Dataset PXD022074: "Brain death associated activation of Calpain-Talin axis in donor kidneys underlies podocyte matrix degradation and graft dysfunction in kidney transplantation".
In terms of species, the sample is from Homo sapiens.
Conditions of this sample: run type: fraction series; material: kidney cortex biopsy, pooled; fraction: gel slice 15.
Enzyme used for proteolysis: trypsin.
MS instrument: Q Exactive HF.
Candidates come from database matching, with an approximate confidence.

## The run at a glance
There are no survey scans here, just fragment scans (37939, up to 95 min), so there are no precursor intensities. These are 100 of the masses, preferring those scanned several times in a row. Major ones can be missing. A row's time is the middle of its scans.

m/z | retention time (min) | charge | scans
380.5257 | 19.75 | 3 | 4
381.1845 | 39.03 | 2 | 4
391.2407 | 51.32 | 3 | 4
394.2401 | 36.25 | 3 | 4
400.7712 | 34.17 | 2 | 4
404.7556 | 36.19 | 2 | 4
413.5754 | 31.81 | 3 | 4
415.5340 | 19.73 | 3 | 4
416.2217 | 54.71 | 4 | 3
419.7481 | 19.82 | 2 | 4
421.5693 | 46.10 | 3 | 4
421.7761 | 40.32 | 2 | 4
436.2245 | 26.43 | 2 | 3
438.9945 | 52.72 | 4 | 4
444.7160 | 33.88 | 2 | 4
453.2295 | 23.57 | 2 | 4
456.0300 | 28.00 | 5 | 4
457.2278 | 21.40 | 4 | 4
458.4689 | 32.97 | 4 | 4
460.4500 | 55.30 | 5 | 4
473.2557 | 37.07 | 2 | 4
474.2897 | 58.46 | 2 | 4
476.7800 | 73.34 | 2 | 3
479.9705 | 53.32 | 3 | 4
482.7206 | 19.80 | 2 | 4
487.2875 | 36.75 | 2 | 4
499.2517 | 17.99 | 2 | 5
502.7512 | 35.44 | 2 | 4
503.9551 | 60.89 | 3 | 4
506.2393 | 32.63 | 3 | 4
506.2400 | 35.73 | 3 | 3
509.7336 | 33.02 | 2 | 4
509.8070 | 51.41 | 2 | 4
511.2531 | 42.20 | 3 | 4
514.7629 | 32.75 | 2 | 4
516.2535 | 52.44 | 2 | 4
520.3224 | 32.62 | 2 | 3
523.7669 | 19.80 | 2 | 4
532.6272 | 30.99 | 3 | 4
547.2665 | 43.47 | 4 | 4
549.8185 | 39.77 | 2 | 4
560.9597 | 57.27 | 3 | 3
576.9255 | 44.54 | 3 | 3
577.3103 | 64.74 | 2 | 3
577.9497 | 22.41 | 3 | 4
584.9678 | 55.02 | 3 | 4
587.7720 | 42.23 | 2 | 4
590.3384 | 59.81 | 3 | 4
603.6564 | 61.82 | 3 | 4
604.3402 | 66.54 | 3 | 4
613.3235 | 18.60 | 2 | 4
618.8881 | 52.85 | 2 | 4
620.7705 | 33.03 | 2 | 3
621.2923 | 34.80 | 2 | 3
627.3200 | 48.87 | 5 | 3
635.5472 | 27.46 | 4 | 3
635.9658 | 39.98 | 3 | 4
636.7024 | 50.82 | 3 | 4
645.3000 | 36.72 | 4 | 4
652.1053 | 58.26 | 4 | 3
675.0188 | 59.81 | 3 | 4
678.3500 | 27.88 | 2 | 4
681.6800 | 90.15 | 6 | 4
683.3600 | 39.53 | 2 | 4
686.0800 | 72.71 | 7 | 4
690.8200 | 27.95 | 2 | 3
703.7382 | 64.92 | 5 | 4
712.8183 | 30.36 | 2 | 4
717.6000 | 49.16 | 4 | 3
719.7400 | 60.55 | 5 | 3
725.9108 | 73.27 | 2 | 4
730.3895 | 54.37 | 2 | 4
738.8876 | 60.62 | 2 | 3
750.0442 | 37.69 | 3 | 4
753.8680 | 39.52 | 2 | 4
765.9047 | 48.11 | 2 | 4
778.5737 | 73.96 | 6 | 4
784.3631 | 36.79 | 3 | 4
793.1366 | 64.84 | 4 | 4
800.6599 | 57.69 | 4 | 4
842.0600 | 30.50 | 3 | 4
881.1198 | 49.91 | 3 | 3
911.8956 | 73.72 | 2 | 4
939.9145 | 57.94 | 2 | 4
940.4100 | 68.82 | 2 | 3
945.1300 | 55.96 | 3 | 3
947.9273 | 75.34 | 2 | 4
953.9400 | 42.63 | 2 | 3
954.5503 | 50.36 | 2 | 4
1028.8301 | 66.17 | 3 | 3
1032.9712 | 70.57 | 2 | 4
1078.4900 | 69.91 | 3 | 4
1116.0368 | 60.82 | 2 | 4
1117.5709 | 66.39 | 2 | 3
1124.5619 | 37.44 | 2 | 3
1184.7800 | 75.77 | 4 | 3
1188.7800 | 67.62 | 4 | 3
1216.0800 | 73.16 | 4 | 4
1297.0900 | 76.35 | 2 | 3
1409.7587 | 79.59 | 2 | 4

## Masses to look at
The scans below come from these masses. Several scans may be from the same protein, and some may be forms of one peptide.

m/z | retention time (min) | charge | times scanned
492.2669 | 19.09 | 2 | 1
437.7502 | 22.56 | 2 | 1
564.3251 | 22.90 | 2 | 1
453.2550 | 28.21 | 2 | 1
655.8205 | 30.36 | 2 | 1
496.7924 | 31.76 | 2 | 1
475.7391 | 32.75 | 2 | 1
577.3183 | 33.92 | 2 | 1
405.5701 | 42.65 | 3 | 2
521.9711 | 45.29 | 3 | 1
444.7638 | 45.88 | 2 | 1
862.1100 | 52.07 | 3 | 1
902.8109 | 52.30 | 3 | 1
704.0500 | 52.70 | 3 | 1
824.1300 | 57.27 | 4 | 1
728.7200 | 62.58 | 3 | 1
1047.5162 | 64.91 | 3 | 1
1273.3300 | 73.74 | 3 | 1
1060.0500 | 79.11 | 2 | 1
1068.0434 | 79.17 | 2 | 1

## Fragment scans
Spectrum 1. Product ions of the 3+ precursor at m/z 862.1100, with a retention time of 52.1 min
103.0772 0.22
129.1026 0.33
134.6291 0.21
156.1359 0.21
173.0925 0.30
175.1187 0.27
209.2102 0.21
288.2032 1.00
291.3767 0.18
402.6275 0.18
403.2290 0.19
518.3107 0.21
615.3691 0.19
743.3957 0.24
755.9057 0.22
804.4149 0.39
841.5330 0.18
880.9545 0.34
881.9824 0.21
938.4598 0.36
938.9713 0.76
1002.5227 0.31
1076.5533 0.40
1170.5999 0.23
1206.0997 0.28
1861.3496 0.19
Top hit: TAASTFKDFELASAQQRPDMVLR at M+2 - moderate; alternatively TAASTFKDFELASAQ[+0.9840]QRPDMVLR at M+1 - very weak; alternatively TAASTFKDFELASAQQ[+0.9840]RPDMVLR at M+1 - very weak
Deamidation and a 13C precursor both add about 1 Da.
Protein: TBC1 domain family member 20 (TBC1D20, Q96BZ9)
Matched peaks (best match):
288.2032  y(2)
938.4598  y(16)^2+
880.9545  y(15)^2+
1002.5227  y(17)^2+
173.0925  b(2)
175.1187  y(1)
518.3107  y(4)

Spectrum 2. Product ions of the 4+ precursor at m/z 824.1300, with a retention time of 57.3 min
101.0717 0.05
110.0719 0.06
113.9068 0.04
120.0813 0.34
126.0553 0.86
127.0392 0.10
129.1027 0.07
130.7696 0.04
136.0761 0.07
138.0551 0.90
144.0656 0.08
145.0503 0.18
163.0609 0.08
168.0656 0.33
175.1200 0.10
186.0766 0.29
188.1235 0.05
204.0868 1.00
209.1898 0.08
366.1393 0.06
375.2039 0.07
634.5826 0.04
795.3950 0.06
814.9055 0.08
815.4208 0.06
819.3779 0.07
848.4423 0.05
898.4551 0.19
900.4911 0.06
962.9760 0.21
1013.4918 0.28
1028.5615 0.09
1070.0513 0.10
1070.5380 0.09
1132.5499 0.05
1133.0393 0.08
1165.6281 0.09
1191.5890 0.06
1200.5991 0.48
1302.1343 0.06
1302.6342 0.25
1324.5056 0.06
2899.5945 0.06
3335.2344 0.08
Top hit: FN[+892.3172]LTETSEAEIHQSFQHLLR at M+1 - strong
Protein: Alpha-1-antichymotrypsin (SERPINA3, P01011)
Matched peaks:
204.0868  HexNAc oxonium
138.0551  HexNAc fragment oxonium
1200.5991  Y0^2+
120.0813  Imm-F
168.0656  HexNAc-2H2O oxonium
186.0766  HexNAc-H2O oxonium
1013.4918  y(17)^2+
1302.6342  Y1^2+ iso1
962.9760  y(16)^2+
898.4551  y(15)^2+
1070.0513  y(18)^2+
175.1200  y(1)
1165.6281  y(9)
1028.5615  y(8)
144.0656  HexNAc fragment oxonium
375.2039  b(3)
900.4911  y(7)
366.1393  HexHexNAc oxonium
1302.1343  Y1^2+
110.0719  Imm-H
101.0717  Imm-Q

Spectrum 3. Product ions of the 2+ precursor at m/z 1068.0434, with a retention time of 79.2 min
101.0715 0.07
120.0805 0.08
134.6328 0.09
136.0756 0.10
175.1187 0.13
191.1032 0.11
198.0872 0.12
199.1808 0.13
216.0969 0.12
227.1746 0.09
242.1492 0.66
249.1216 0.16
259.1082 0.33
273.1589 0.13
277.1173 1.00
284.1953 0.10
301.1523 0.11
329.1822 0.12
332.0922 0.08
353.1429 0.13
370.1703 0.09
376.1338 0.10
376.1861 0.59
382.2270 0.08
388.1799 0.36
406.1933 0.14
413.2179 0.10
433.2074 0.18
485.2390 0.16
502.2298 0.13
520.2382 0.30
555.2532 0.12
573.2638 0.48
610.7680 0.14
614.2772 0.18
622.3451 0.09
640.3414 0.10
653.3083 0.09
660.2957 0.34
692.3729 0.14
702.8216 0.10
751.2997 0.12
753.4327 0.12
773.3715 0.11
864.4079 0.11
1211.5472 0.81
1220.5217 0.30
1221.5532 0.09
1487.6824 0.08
Top hit: [+42.0106]-YAVGSAC[+57.0215]IGGGQGIAVIIQSTA - weak
Protein: 3-ketoacyl-CoA thiolase, mitochondrial (ACAA2, P42765), if the peptide is right
Matched peaks:
277.1173  b(2)
242.1492  internal-IQ
376.1861  b(3)
573.2638  b(6)-H2O
388.1799  y(4)-H2O
259.1082  b(2)-H2O
1220.5217  b(13)
520.2382  b(5)
433.2074  b(4)
249.1216  a(2)
406.1933  y(4)
199.1808  internal-II-CO
502.2298  b(5)-H2O
216.0969  internal-QS
751.2997  b(7)
329.1822  internal-IQS
198.0872  internal-QS-H2O
191.1032  y(2)
284.1953  internal-IAV
136.0756  Imm-Y
227.1746  internal-II
101.0715  Imm-Q

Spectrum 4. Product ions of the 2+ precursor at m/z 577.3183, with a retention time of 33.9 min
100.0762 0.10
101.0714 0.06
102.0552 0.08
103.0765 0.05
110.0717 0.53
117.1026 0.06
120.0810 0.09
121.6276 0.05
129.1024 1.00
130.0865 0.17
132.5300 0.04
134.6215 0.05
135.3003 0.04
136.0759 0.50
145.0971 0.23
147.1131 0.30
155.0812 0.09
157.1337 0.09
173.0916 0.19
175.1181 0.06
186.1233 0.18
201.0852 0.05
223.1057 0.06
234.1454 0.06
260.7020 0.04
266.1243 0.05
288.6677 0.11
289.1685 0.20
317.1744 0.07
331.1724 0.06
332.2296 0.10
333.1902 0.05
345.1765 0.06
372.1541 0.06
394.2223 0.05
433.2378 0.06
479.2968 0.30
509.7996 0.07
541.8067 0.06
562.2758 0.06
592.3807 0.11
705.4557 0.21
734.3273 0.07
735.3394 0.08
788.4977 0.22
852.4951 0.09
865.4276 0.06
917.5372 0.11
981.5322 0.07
Top hit: ATEM[+15.9949]LIFGKK - very strong
Protein: Enoyl-CoA delta isomerase 2 (ECI2, O75521)
Matched peaks:
129.1024  y(1)-H2O
147.1131  y(1)
479.2968  y(4)
145.0971  a(2)
788.4977  y(7)-CH4SO
705.4557  y(6)
173.0916  b(2)
130.0865  y(1)-NH3
592.3807  y(5)
332.2296  y(3)
852.4951  y(7)
120.0810  Imm-F
155.0812  b(2)-H2O
102.0552  Imm-E
509.7996  y(9)-CH4SO^2+
981.5322  y(8)
541.8067  y(9)^2+
333.1902  internal-FGK

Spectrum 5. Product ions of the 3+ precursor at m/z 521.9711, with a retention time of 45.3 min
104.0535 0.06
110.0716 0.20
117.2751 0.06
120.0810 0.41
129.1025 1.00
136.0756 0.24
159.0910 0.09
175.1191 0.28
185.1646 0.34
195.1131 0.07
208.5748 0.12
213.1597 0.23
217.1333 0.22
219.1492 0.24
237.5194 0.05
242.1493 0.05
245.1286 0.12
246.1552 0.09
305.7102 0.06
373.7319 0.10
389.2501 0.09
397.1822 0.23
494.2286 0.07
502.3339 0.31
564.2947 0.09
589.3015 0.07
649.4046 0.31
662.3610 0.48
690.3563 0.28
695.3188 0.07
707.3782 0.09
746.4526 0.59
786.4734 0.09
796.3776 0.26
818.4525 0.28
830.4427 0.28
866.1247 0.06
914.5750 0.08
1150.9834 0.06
Top hit: [-17.0265]-QERPPVKPFILTR - very strong
Protein: Immunoglobulin-binding protein 1 (IGBP1, P78318)
Matched peaks:
746.4526  y(6)
662.3610  a(6)
120.0810  Imm-F
649.4046  y(5)
502.3339  y(4)
175.1191  y(1)
818.4525  b(7)
690.3563  b(6)
397.1822  b(3)
373.7319  y(6)^2+
389.2501  y(3)
494.2286  b(4)

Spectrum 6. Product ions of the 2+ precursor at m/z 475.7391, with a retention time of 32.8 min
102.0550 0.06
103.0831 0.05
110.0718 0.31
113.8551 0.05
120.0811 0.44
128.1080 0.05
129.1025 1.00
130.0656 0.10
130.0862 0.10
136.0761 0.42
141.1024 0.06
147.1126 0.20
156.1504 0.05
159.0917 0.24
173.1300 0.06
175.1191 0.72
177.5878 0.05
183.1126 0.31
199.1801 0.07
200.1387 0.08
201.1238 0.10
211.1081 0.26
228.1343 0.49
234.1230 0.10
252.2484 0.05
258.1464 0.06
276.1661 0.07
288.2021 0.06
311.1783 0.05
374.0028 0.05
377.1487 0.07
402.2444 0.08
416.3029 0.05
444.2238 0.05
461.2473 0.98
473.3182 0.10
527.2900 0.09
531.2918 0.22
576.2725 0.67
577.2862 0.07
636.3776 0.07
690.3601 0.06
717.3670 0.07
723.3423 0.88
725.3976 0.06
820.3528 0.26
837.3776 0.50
Top hit: no peptide assigned

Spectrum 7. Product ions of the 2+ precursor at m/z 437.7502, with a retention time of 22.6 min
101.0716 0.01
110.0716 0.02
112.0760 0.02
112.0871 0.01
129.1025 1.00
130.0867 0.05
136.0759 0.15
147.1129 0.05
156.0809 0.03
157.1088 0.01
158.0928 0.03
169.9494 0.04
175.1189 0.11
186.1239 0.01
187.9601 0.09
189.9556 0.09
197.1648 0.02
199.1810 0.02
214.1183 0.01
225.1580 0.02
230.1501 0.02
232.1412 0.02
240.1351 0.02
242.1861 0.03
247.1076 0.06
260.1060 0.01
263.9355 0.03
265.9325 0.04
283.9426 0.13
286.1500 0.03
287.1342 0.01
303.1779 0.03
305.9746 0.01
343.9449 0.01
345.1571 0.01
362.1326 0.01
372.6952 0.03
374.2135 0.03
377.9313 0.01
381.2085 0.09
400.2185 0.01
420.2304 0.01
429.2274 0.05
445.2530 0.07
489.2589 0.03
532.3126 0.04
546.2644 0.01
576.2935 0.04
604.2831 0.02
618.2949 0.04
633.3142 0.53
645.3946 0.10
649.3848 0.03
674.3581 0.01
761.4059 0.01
Top hit: LKGMAAAGR - very strong
Protein: Disabled homolog 2 (DAB2, P98082)
Matched peaks:
633.3142  y(7)
175.1189  y(1)
381.2085  y(8)^2+
445.2530  y(5)
576.2935  y(6)
372.6952  y(8)-NH3^2+
303.1779  y(3)
158.0928  y(1)-NH3
374.2135  y(4)
242.1861  b(2)
286.1500  y(3)-NH3
232.1412  y(2)
225.1580  b(2)-NH3
112.0871  Imm-R-NH3
761.4059  y(8)
214.1183  internal-AAA
260.1060  internal-GMA
345.1571  internal-MAAA
157.1088  y(1)-H2O

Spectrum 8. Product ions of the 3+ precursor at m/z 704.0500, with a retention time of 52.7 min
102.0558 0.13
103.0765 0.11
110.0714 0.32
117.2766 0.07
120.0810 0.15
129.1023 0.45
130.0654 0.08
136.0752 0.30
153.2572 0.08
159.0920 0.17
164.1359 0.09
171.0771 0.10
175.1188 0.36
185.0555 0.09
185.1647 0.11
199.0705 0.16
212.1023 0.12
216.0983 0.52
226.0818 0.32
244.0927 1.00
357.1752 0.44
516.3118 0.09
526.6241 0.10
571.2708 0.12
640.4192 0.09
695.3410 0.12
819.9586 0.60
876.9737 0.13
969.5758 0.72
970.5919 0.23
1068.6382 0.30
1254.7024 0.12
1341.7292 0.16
Top hit: NEINPSLSADVPKVEVLER at M+1 - very strong
Protein: Ethanolamine kinase 2 (ETNK2, Q9NVF9)
Matched peaks:
244.0927  b(2)
969.5758  y(8)
819.9586  y(15)^2+
216.0983  a(2)
357.1752  b(3)
175.1188  y(1)
226.0818  b(2)-H2O
1068.6382  y(9)
1341.7292  y(12)
876.9737  y(16)^2+
102.0558  Imm-E
571.2708  internal-PSLSAD
212.1023  internal-NP
1254.7024  y(11)
516.3118  y(4)

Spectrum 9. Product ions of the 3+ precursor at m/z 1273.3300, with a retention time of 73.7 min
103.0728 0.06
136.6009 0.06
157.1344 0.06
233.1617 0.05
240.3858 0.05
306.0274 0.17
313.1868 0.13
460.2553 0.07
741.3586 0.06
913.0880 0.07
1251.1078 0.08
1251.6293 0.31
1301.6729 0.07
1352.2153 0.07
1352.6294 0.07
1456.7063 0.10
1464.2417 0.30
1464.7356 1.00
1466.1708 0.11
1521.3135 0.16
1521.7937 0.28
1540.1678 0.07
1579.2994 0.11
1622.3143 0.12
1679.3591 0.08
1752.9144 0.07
Top hit: SSYEDSSLPSINALLQAEVLSRQITSPVSGINGDIR at M+1 - very weak; alternatively SSYEDSSLPSINALLQAEVLSRQITSPVSGIN[+0.9840]GDIR - very weak
Deamidation and a 13C precursor both add about 1 Da.
Protein: Hepatocyte nuclear factor 4-alpha (HNF4A, P41235), if the peptide is right
Matched peaks (best match):
1622.3143  b(31)^2+
1679.3591  b(32)^2+
1301.6729  b(24)^2+
1352.2153  b(25)^2+
460.2553  y(4)

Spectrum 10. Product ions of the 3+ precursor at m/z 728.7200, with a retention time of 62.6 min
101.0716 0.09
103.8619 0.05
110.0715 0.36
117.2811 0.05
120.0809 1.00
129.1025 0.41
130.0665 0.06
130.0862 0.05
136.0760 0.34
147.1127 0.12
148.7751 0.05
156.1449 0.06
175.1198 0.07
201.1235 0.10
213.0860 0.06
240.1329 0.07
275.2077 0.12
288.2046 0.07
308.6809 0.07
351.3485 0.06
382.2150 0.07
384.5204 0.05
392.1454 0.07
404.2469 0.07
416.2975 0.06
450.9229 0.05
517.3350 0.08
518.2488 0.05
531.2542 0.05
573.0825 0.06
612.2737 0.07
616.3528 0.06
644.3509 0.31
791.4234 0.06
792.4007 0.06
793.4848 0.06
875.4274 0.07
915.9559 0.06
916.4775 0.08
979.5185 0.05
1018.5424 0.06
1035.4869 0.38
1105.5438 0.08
Top hit: YRGPGIFEDLQNYILEKK at M+1 - moderate; alternatively YRGPGIFEDLQN[+0.9840]YILEKK - very weak
Deamidation and a 13C precursor both add about 1 Da.
Protein: Thioredoxin-related transmembrane protein 4 (TMX4, Q9H1E5)
Matched peaks (best match):
120.0809  Imm-F
129.1025  y(1)-H2O
1035.4869  b(9)
136.0760  Imm-Y
644.3509  b(6)
147.1127  y(1)
275.2077  y(2)
101.0716  Imm-Q
517.3350  y(4)
392.1454  internal-FED
404.2469  y(3)
791.4234  b(7)
793.4848  y(6)
616.3528  a(6)
518.2488  b(9)^2+
130.0862  y(1)-NH3

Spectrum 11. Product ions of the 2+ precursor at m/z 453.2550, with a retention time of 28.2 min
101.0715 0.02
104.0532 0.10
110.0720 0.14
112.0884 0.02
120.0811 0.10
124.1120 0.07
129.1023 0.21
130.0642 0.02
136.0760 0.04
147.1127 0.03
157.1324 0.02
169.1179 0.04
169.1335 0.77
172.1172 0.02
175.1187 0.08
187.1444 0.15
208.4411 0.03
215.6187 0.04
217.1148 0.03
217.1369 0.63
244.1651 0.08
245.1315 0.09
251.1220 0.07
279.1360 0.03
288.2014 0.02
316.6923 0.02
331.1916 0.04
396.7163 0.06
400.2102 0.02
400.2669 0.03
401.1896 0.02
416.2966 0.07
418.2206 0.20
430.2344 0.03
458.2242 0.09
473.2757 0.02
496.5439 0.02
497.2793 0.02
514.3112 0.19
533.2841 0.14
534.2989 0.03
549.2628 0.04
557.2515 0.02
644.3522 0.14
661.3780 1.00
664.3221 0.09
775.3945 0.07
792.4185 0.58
Top hit: IMFNRPK - very strong
Protein: Enoyl-CoA delta isomerase 2 (ECI2, O75521)
Matched peaks:
661.3780  y(5)
217.1369  a(2)
792.4185  y(6)
129.1023  y(1)-H2O
418.2206  internal-FNR
514.3112  y(4)
644.3522  y(5)-NH3
120.0811  Imm-F
104.0532  Imm-M
245.1315  b(2)
244.1651  y(2)
775.3945  y(6)-NH3
396.7163  y(6)^2+
549.2628  internal-MFNR
331.1916  y(5)^2+
147.1127  y(1)
400.2669  y(3)
497.2793  y(4)-NH3
112.0884  Imm-R-NH3

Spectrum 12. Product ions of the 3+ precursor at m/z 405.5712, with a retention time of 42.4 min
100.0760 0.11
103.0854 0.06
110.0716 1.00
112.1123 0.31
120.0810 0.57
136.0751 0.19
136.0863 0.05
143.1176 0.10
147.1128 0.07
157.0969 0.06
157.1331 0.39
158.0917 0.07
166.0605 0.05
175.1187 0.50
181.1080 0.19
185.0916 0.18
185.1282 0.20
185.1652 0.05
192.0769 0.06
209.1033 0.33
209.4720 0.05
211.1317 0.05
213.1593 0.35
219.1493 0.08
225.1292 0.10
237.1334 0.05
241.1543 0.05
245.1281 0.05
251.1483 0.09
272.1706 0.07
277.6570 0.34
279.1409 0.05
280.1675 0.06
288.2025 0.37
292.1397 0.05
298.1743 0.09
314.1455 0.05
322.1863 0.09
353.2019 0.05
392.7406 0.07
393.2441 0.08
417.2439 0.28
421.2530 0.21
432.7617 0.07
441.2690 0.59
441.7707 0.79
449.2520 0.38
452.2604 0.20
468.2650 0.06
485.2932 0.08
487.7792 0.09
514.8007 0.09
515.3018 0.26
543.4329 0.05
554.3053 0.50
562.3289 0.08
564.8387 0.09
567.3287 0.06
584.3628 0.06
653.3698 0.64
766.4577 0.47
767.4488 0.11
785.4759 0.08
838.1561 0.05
Top hit: [+26.0157]-ITAHLVHELR - strong
Protein: 3-ketoacyl-CoA thiolase, mitochondrial (ACAA2, P42765)
Matched peaks:
110.0716  Imm-H
653.3698  y(5)
554.3053  y(4)
175.1187  y(1)
766.4577  y(6)
449.2520  b(4)
288.2025  y(2)
213.1593  a(2)
277.6570  y(4)^2+
209.1033  internal-AH
112.1123  a(1)
417.2439  y(3)
421.2530  a(4)
452.2604  y(7)^2+
181.1080  internal-AH-CO
225.1292  b(4)^2+
251.1483  internal-HL
487.7792  y(8)^2+
322.1863  internal-AHL
562.3289  b(5)
158.0917  y(1)-NH3
237.1334  internal-VH
241.1543  b(2)

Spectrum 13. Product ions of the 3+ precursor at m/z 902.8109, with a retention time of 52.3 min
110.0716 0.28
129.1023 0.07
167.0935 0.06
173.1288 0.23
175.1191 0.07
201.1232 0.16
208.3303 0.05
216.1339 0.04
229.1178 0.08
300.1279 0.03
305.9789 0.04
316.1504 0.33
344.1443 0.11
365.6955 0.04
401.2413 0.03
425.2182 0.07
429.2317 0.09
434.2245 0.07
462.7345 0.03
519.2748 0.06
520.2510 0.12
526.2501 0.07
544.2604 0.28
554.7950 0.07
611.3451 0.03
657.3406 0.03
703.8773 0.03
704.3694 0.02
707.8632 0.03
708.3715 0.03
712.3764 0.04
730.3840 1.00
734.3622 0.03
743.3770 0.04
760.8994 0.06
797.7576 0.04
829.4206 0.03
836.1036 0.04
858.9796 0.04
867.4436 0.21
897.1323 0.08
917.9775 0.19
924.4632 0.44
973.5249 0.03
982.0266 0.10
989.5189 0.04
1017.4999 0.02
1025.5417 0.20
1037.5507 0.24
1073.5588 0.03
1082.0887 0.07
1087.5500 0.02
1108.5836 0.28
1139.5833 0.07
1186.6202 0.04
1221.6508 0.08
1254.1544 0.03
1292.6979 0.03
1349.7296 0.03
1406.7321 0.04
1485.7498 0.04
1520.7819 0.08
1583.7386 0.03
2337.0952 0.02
Top hit: SLDLDISKTNVNGGAIALGHPLGGSGSR - very strong
Protein: 3-ketoacyl-CoA thiolase, mitochondrial (ACAA2, P42765)
Matched peaks:
730.3840  y(8)
924.4632  y(10)
316.1504  b(3)
1108.5836  y(12)
544.2604  b(5)
110.0716  Imm-H
1037.5507  y(11)
173.1288  a(2)
867.4436  y(9)
1025.5417  y(22)^2+
917.9775  y(20)^2+
201.1232  b(2)
520.2510  y(6)
344.1443  internal-DLD
982.0266  y(21)^2+
429.2317  b(4)
897.1323  precursor-NH3^3+
1221.6508  y(13)
1520.7819  y(17)
229.1178  internal-LD
554.7950  y(12)^2+
526.2501  b(5)-H2O
1139.5833  y(24)^2+
434.2245  y(9)^2+
175.1191  y(1)
1082.0887  y(23)^2+
425.2182  y(9)-H2O^2+
760.8994  y(17)^2+
519.2748  y(11)^2+
797.7576  y(25)^3+
216.1339  internal-SK
1406.7321  y(16)
836.1036  y(26)^3+
712.3764  y(8)-H2O
1485.7498  b(15)
1186.6202  b(11)
743.3770  b(15)^2+
365.6955  y(8)^2+
708.3715  b(14)^2+ iso1
973.5249  b(9)
657.3406  b(6)
300.1279  internal-NGGA
611.3451  y(13)^2+
462.7345  y(10)^2+
1349.7296  y(15)
1292.6979  y(14)
401.2413  a(4)
1073.5588  y(23)-NH3^2+
707.8632  b(14)^2+
734.3622  b(15)-H2O^2+
703.8773  y(16)^2+
1087.5500  b(10)

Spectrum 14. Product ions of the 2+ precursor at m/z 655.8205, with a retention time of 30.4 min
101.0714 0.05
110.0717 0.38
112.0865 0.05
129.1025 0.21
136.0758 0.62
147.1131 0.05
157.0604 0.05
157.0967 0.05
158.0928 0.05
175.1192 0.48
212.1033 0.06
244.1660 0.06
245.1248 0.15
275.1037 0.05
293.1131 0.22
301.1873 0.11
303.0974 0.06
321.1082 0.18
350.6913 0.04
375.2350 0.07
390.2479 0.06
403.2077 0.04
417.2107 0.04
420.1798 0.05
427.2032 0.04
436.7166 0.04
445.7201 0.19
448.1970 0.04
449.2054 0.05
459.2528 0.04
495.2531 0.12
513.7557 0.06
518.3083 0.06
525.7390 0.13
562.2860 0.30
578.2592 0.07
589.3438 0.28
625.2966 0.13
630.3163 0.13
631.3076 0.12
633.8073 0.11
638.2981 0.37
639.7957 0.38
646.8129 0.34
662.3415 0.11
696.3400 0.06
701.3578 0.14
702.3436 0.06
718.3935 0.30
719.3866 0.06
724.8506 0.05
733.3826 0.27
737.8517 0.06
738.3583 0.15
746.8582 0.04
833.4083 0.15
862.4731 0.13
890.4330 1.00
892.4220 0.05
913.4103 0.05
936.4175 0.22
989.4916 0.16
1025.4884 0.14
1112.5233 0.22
Top hit: KFVC[+57.0215]PEC[+57.0215]SKR - strong
Protein: Transcription factor Sp3 (SP3, Q02447)
Matched peaks:
175.1192  y(1)
646.8129  precursor-H2O^2+
936.4175  y(7)
375.2350  b(3)
390.2479  y(3)
158.0928  y(1)-NH3
112.0865  Imm-R-NH3

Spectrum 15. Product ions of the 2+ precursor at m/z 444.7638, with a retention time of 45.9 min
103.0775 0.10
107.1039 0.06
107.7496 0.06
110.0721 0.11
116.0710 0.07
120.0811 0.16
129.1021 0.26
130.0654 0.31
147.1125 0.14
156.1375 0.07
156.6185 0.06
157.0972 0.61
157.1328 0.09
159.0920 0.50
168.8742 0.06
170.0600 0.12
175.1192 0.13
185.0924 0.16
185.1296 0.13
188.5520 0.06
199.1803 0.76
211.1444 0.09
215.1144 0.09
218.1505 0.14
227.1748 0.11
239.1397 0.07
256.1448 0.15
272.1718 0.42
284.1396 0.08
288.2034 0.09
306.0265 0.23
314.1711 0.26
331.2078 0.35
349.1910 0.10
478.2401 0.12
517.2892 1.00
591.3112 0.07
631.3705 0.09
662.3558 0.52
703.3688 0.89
Top hit: LIALEMAK - very strong
Protein: Ethanolamine kinase 2 (ETNK2, Q9NVF9)
Matched peaks:
199.1803  a(2)
662.3558  y(6)
314.1711  internal-ALE
129.1021  y(1)-H2O
218.1505  y(2)
147.1125  y(1)
478.2401  y(4)
227.1748  b(2)
349.1910  y(3)
591.3112  y(5)

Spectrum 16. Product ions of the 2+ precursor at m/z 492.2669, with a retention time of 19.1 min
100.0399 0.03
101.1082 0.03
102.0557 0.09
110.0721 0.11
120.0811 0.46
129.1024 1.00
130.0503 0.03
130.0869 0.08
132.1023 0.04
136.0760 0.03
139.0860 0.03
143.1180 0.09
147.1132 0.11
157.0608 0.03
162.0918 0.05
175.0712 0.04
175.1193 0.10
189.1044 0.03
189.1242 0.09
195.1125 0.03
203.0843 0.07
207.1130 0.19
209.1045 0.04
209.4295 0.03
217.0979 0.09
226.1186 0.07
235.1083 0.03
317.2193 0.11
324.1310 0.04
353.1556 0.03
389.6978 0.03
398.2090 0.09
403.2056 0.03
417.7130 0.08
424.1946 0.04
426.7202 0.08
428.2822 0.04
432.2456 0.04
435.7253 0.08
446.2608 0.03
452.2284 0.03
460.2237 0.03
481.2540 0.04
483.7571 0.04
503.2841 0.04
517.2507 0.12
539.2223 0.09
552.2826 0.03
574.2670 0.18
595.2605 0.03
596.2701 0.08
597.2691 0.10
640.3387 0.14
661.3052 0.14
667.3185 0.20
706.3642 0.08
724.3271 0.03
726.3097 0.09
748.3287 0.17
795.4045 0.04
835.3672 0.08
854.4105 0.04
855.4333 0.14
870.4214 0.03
Top hit: KSQHADKGL - very strong
Protein: Thioredoxin-related transmembrane protein 4 (TMX4, Q9H1E5)
Matched peaks:
667.3185  b(6)
855.4333  y(8)
640.3387  y(6)
317.2193  y(3)
110.0721  Imm-H
398.2090  b(7)^2+
189.1242  y(2)
417.7130  b(8)-H2O^2+
426.7202  b(8)^2+
503.2841  y(5)
481.2540  b(4)
132.1023  y(1)
424.1946  internal-SQHA
432.2456  y(4)
483.7571  precursor-NH3^2+
795.4045  b(7)
324.1310  internal-HAD
389.6978  b(7)-NH3^2+
452.2284  internal-HADK
101.1082  a(1)
552.2826  b(5)
353.1556  internal-SQH

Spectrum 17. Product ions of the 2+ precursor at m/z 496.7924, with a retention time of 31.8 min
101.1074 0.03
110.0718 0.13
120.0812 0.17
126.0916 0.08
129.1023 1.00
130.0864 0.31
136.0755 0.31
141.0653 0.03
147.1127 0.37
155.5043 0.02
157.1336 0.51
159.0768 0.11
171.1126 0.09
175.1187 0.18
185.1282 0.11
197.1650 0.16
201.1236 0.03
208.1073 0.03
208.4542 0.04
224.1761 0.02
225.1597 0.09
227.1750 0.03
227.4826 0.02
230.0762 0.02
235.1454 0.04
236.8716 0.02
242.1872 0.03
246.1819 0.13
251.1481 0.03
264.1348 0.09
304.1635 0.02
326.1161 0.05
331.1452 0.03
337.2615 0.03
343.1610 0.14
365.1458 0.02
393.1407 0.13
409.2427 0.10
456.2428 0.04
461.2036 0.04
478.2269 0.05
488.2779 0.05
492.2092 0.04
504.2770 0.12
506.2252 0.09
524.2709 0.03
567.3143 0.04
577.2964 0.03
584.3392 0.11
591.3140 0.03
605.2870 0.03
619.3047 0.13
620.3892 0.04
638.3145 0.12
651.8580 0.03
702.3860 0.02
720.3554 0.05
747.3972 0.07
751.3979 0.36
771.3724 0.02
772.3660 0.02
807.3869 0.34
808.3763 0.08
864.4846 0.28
Top hit: KLINDYVK - very strong
Protein: Alpha-1-antichymotrypsin (SERPINA3, P01011)
Matched peaks:
129.1023  y(1)-H2O
147.1127  y(1)
751.3979  y(6)
136.0755  Imm-Y
130.0864  y(1)-NH3
864.4846  y(7)
343.1610  internal-IND
393.1407  internal-NDY
246.1819  y(2)
638.3145  y(5)
584.3392  b(5)
409.2427  y(3)
506.2252  internal-INDY
225.1597  b(2)-NH3
747.3972  b(6)
488.2779  precursor-NH3^2+
567.3143  b(5)-NH3
456.2428  internal-LIND
492.2092  internal-NDYV
101.1074  a(1)
242.1872  b(2)
337.2615  b(3)-H2O
524.2709  y(4)
224.1761  b(2)-H2O

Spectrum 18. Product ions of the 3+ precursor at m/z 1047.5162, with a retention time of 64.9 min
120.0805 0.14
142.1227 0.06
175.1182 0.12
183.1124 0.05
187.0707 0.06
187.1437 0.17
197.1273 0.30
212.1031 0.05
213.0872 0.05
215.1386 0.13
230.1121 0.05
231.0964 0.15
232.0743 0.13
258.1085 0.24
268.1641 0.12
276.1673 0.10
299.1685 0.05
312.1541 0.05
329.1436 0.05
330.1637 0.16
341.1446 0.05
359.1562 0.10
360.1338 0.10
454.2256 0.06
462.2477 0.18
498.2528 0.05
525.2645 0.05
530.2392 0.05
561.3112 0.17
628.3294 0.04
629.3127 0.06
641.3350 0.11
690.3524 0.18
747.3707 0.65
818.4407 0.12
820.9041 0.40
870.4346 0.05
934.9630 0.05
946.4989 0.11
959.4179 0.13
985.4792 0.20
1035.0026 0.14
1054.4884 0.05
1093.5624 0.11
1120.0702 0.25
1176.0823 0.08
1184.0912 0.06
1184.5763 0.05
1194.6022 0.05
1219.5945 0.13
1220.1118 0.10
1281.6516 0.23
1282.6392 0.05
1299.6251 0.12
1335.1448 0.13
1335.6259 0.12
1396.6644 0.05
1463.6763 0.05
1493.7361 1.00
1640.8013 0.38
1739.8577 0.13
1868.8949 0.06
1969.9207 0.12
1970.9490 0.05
Top hit: LTAGEAC[+57.0215]AQGLVTEVFPDSTFQKEVWTR - very strong
Protein: Enoyl-CoA delta isomerase 2 (ECI2, O75521)
Matched peaks:
1493.7361  y(12)
747.3707  y(12)^2+
820.9041  y(13)^2+
1640.8013  y(13)
197.1273  b(2)-H2O
1120.0702  y(19)^2+
258.1085  internal-AGE
1281.6516  y(10)
985.4792  y(16)^2+
690.3524  y(5)
462.2477  y(3)
561.3112  y(4)
187.1437  a(2)
330.1637  internal-VTE
231.0964  internal-TE
120.0805  Imm-F
1035.0026  y(17)^2+
232.0743  internal-AC[+57.0215]
1335.1448  y(23)^2+
959.4179  b(10)
1739.8577  y(14)
215.1386  b(2)
1219.5945  y(21)^2+
818.4407  y(6)
1299.6251  y(22)^2+
1969.9207  y(16)
175.1182  y(1)
268.1641  b(3)-H2O
641.3350  y(10)^2+
946.4989  y(7)
1093.5624  y(8)
360.1338  internal-C[+57.0215]AQ
276.1673  y(2)
359.1562  internal-TAGE
454.2256  b(5)-H2O
187.0707  internal-GE
1868.8949  y(15)
1184.0912  y(20)^2+
329.1436  internal-AGEA
870.4346  y(14)^2+
312.1541  internal-VTE-H2O
230.1121  internal-TAG
525.2645  b(6)-H2O
1463.6763  y(26)^2+
1396.6644  y(11)
1194.6022  y(9)
934.9630  y(15)^2+
213.0872  internal-PD
1054.4884  b(11)-H2O
299.1685  internal-QGL
212.1031  internal-TAG-H2O

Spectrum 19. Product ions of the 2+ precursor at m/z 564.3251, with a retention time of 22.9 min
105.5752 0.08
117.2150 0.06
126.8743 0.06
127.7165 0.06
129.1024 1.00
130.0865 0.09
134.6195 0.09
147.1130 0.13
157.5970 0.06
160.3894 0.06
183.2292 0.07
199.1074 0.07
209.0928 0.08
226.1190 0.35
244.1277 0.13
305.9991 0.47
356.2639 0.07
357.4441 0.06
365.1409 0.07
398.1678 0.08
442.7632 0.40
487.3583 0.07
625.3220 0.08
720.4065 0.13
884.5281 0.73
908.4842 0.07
Top hit: KDPGNEVKLK - strong
Protein: Enoyl-CoA delta isomerase 2 (ECI2, O75521)
Matched peaks:
129.1024  y(1)-H2O
884.5281  y(8)
442.7632  y(8)^2+
226.1190  b(2)-H2O
147.1130  y(1)
244.1277  b(2)
130.0865  y(1)-NH3
398.1678  internal-PGNE
487.3583  y(4)

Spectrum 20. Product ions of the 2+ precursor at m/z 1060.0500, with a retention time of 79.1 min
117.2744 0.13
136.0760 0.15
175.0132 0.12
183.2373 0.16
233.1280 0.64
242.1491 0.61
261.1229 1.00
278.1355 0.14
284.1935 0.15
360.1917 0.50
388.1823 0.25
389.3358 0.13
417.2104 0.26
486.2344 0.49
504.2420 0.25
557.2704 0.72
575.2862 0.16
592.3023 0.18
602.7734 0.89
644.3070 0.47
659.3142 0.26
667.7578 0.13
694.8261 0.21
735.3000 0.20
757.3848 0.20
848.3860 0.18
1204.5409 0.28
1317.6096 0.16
Top hit: [+26.0157]-YAVGSAC[+57.0215]IGGGQGIAVIIQSTA - weak
Protein: 3-ketoacyl-CoA thiolase, mitochondrial (ACAA2, P42765), if the peptide is right
Matched peaks:
261.1229  b(2)
557.2704  b(6)-H2O
233.1280  a(2)
242.1491  internal-IQ
360.1917  b(3)
486.2344  b(5)-H2O
1204.5409  b(13)
417.2104  b(4)
388.1823  y(4)-H2O
504.2420  b(5)
735.3000  b(7)
848.3860  b(8)
1317.6096  b(14)
575.2862  b(6)
284.1935  internal-IAV
136.0760  Imm-Y
278.1355  y(3)

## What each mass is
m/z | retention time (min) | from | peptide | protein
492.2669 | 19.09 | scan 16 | KSQHADKGL | TMX4
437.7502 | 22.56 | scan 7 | LKGMAAAGR | DAB2
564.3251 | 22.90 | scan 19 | KDPGNEVKLK | ECI2
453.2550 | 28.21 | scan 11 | IMFNRPK | ECI2
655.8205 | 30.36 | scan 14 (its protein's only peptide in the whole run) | KFVC[+57.0215]PEC[+57.0215]SKR | SP3 (rests on one peptide)
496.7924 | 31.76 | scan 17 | KLINDYVK | SERPINA3
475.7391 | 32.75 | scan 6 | unknown | -
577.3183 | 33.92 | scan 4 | ATEM[+15.9949]LIFGKK | ECI2
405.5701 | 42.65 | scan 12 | [+26.0157]-ITAHLVHELR | ACAA2
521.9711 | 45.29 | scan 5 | [-17.0265]-QERPPVKPFILTR | IGBP1
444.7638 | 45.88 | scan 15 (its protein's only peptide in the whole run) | LIALEMAK | ETNK2 (rests on one peptide)
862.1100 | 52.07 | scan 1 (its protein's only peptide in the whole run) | TAASTFKDFELASAQQRPDMVLR at M+2 (uncertain) | TBC1D20 (rests on one peptide)
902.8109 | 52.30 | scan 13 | SLDLDISKTNVNGGAIALGHPLGGSGSR | ACAA2
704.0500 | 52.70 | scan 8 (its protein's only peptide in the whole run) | NEINPSLSADVPKVEVLER at M+1 | ETNK2 (rests on one peptide)
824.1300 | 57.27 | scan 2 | FN[+892.3172]LTETSEAEIHQSFQHLLR at M+1 | SERPINA3
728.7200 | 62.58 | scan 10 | YRGPGIFEDLQNYILEKK at M+1 (uncertain) | TMX4
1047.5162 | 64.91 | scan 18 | LTAGEAC[+57.0215]AQGLVTEVFPDSTFQKEVWTR | ECI2
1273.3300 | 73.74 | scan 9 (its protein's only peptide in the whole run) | SSYEDSSLPSINALLQAEVLSRQITSPVSGINGDIR at M+1 (only a guess) | HNF4A, if the peptide is right (rests on one peptide)
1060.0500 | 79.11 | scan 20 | [+26.0157]-YAVGSAC[+57.0215]IGGGQGIAVIIQSTA (only a guess) | ACAA2, if the peptide is right
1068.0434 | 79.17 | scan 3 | [+42.0106]-YAVGSAC[+57.0215]IGGGQGIAVIIQSTA (only a guess) | ACAA2, if the peptide is right

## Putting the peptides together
- Scans 2 and 17: 2 peptides of Alpha-1-antichymotrypsin (SERPINA3, P01011). These scans cover residues 105-124 and 178-185 of its 423 residues.
- Scans 4, 11, 18 and 19: 4 peptides of Enoyl-CoA delta isomerase 2 (ECI2, O75521). These scans cover residues 55-64, 153-159 and 296-333 of its 394 residues.
- Scans 8 and 15: 2 peptides of Ethanolamine kinase 2 (ETNK2, Q9NVF9). These scans cover residues 174-181 and 209-227 of its 386 residues.
- Scans 10 and 16: 2 peptides of Thioredoxin-related transmembrane protein 4 (TMX4, Q9H1E5). These scans cover residues 122-139 and 341-349 of its 349 residues.
- Scans 12 and 13: 2 peptides of 3-ketoacyl-CoA thiolase, mitochondrial (ACAA2, P42765). These scans cover residues 333-370 of its 397 residues. Scans 3 and 20 may belong here too.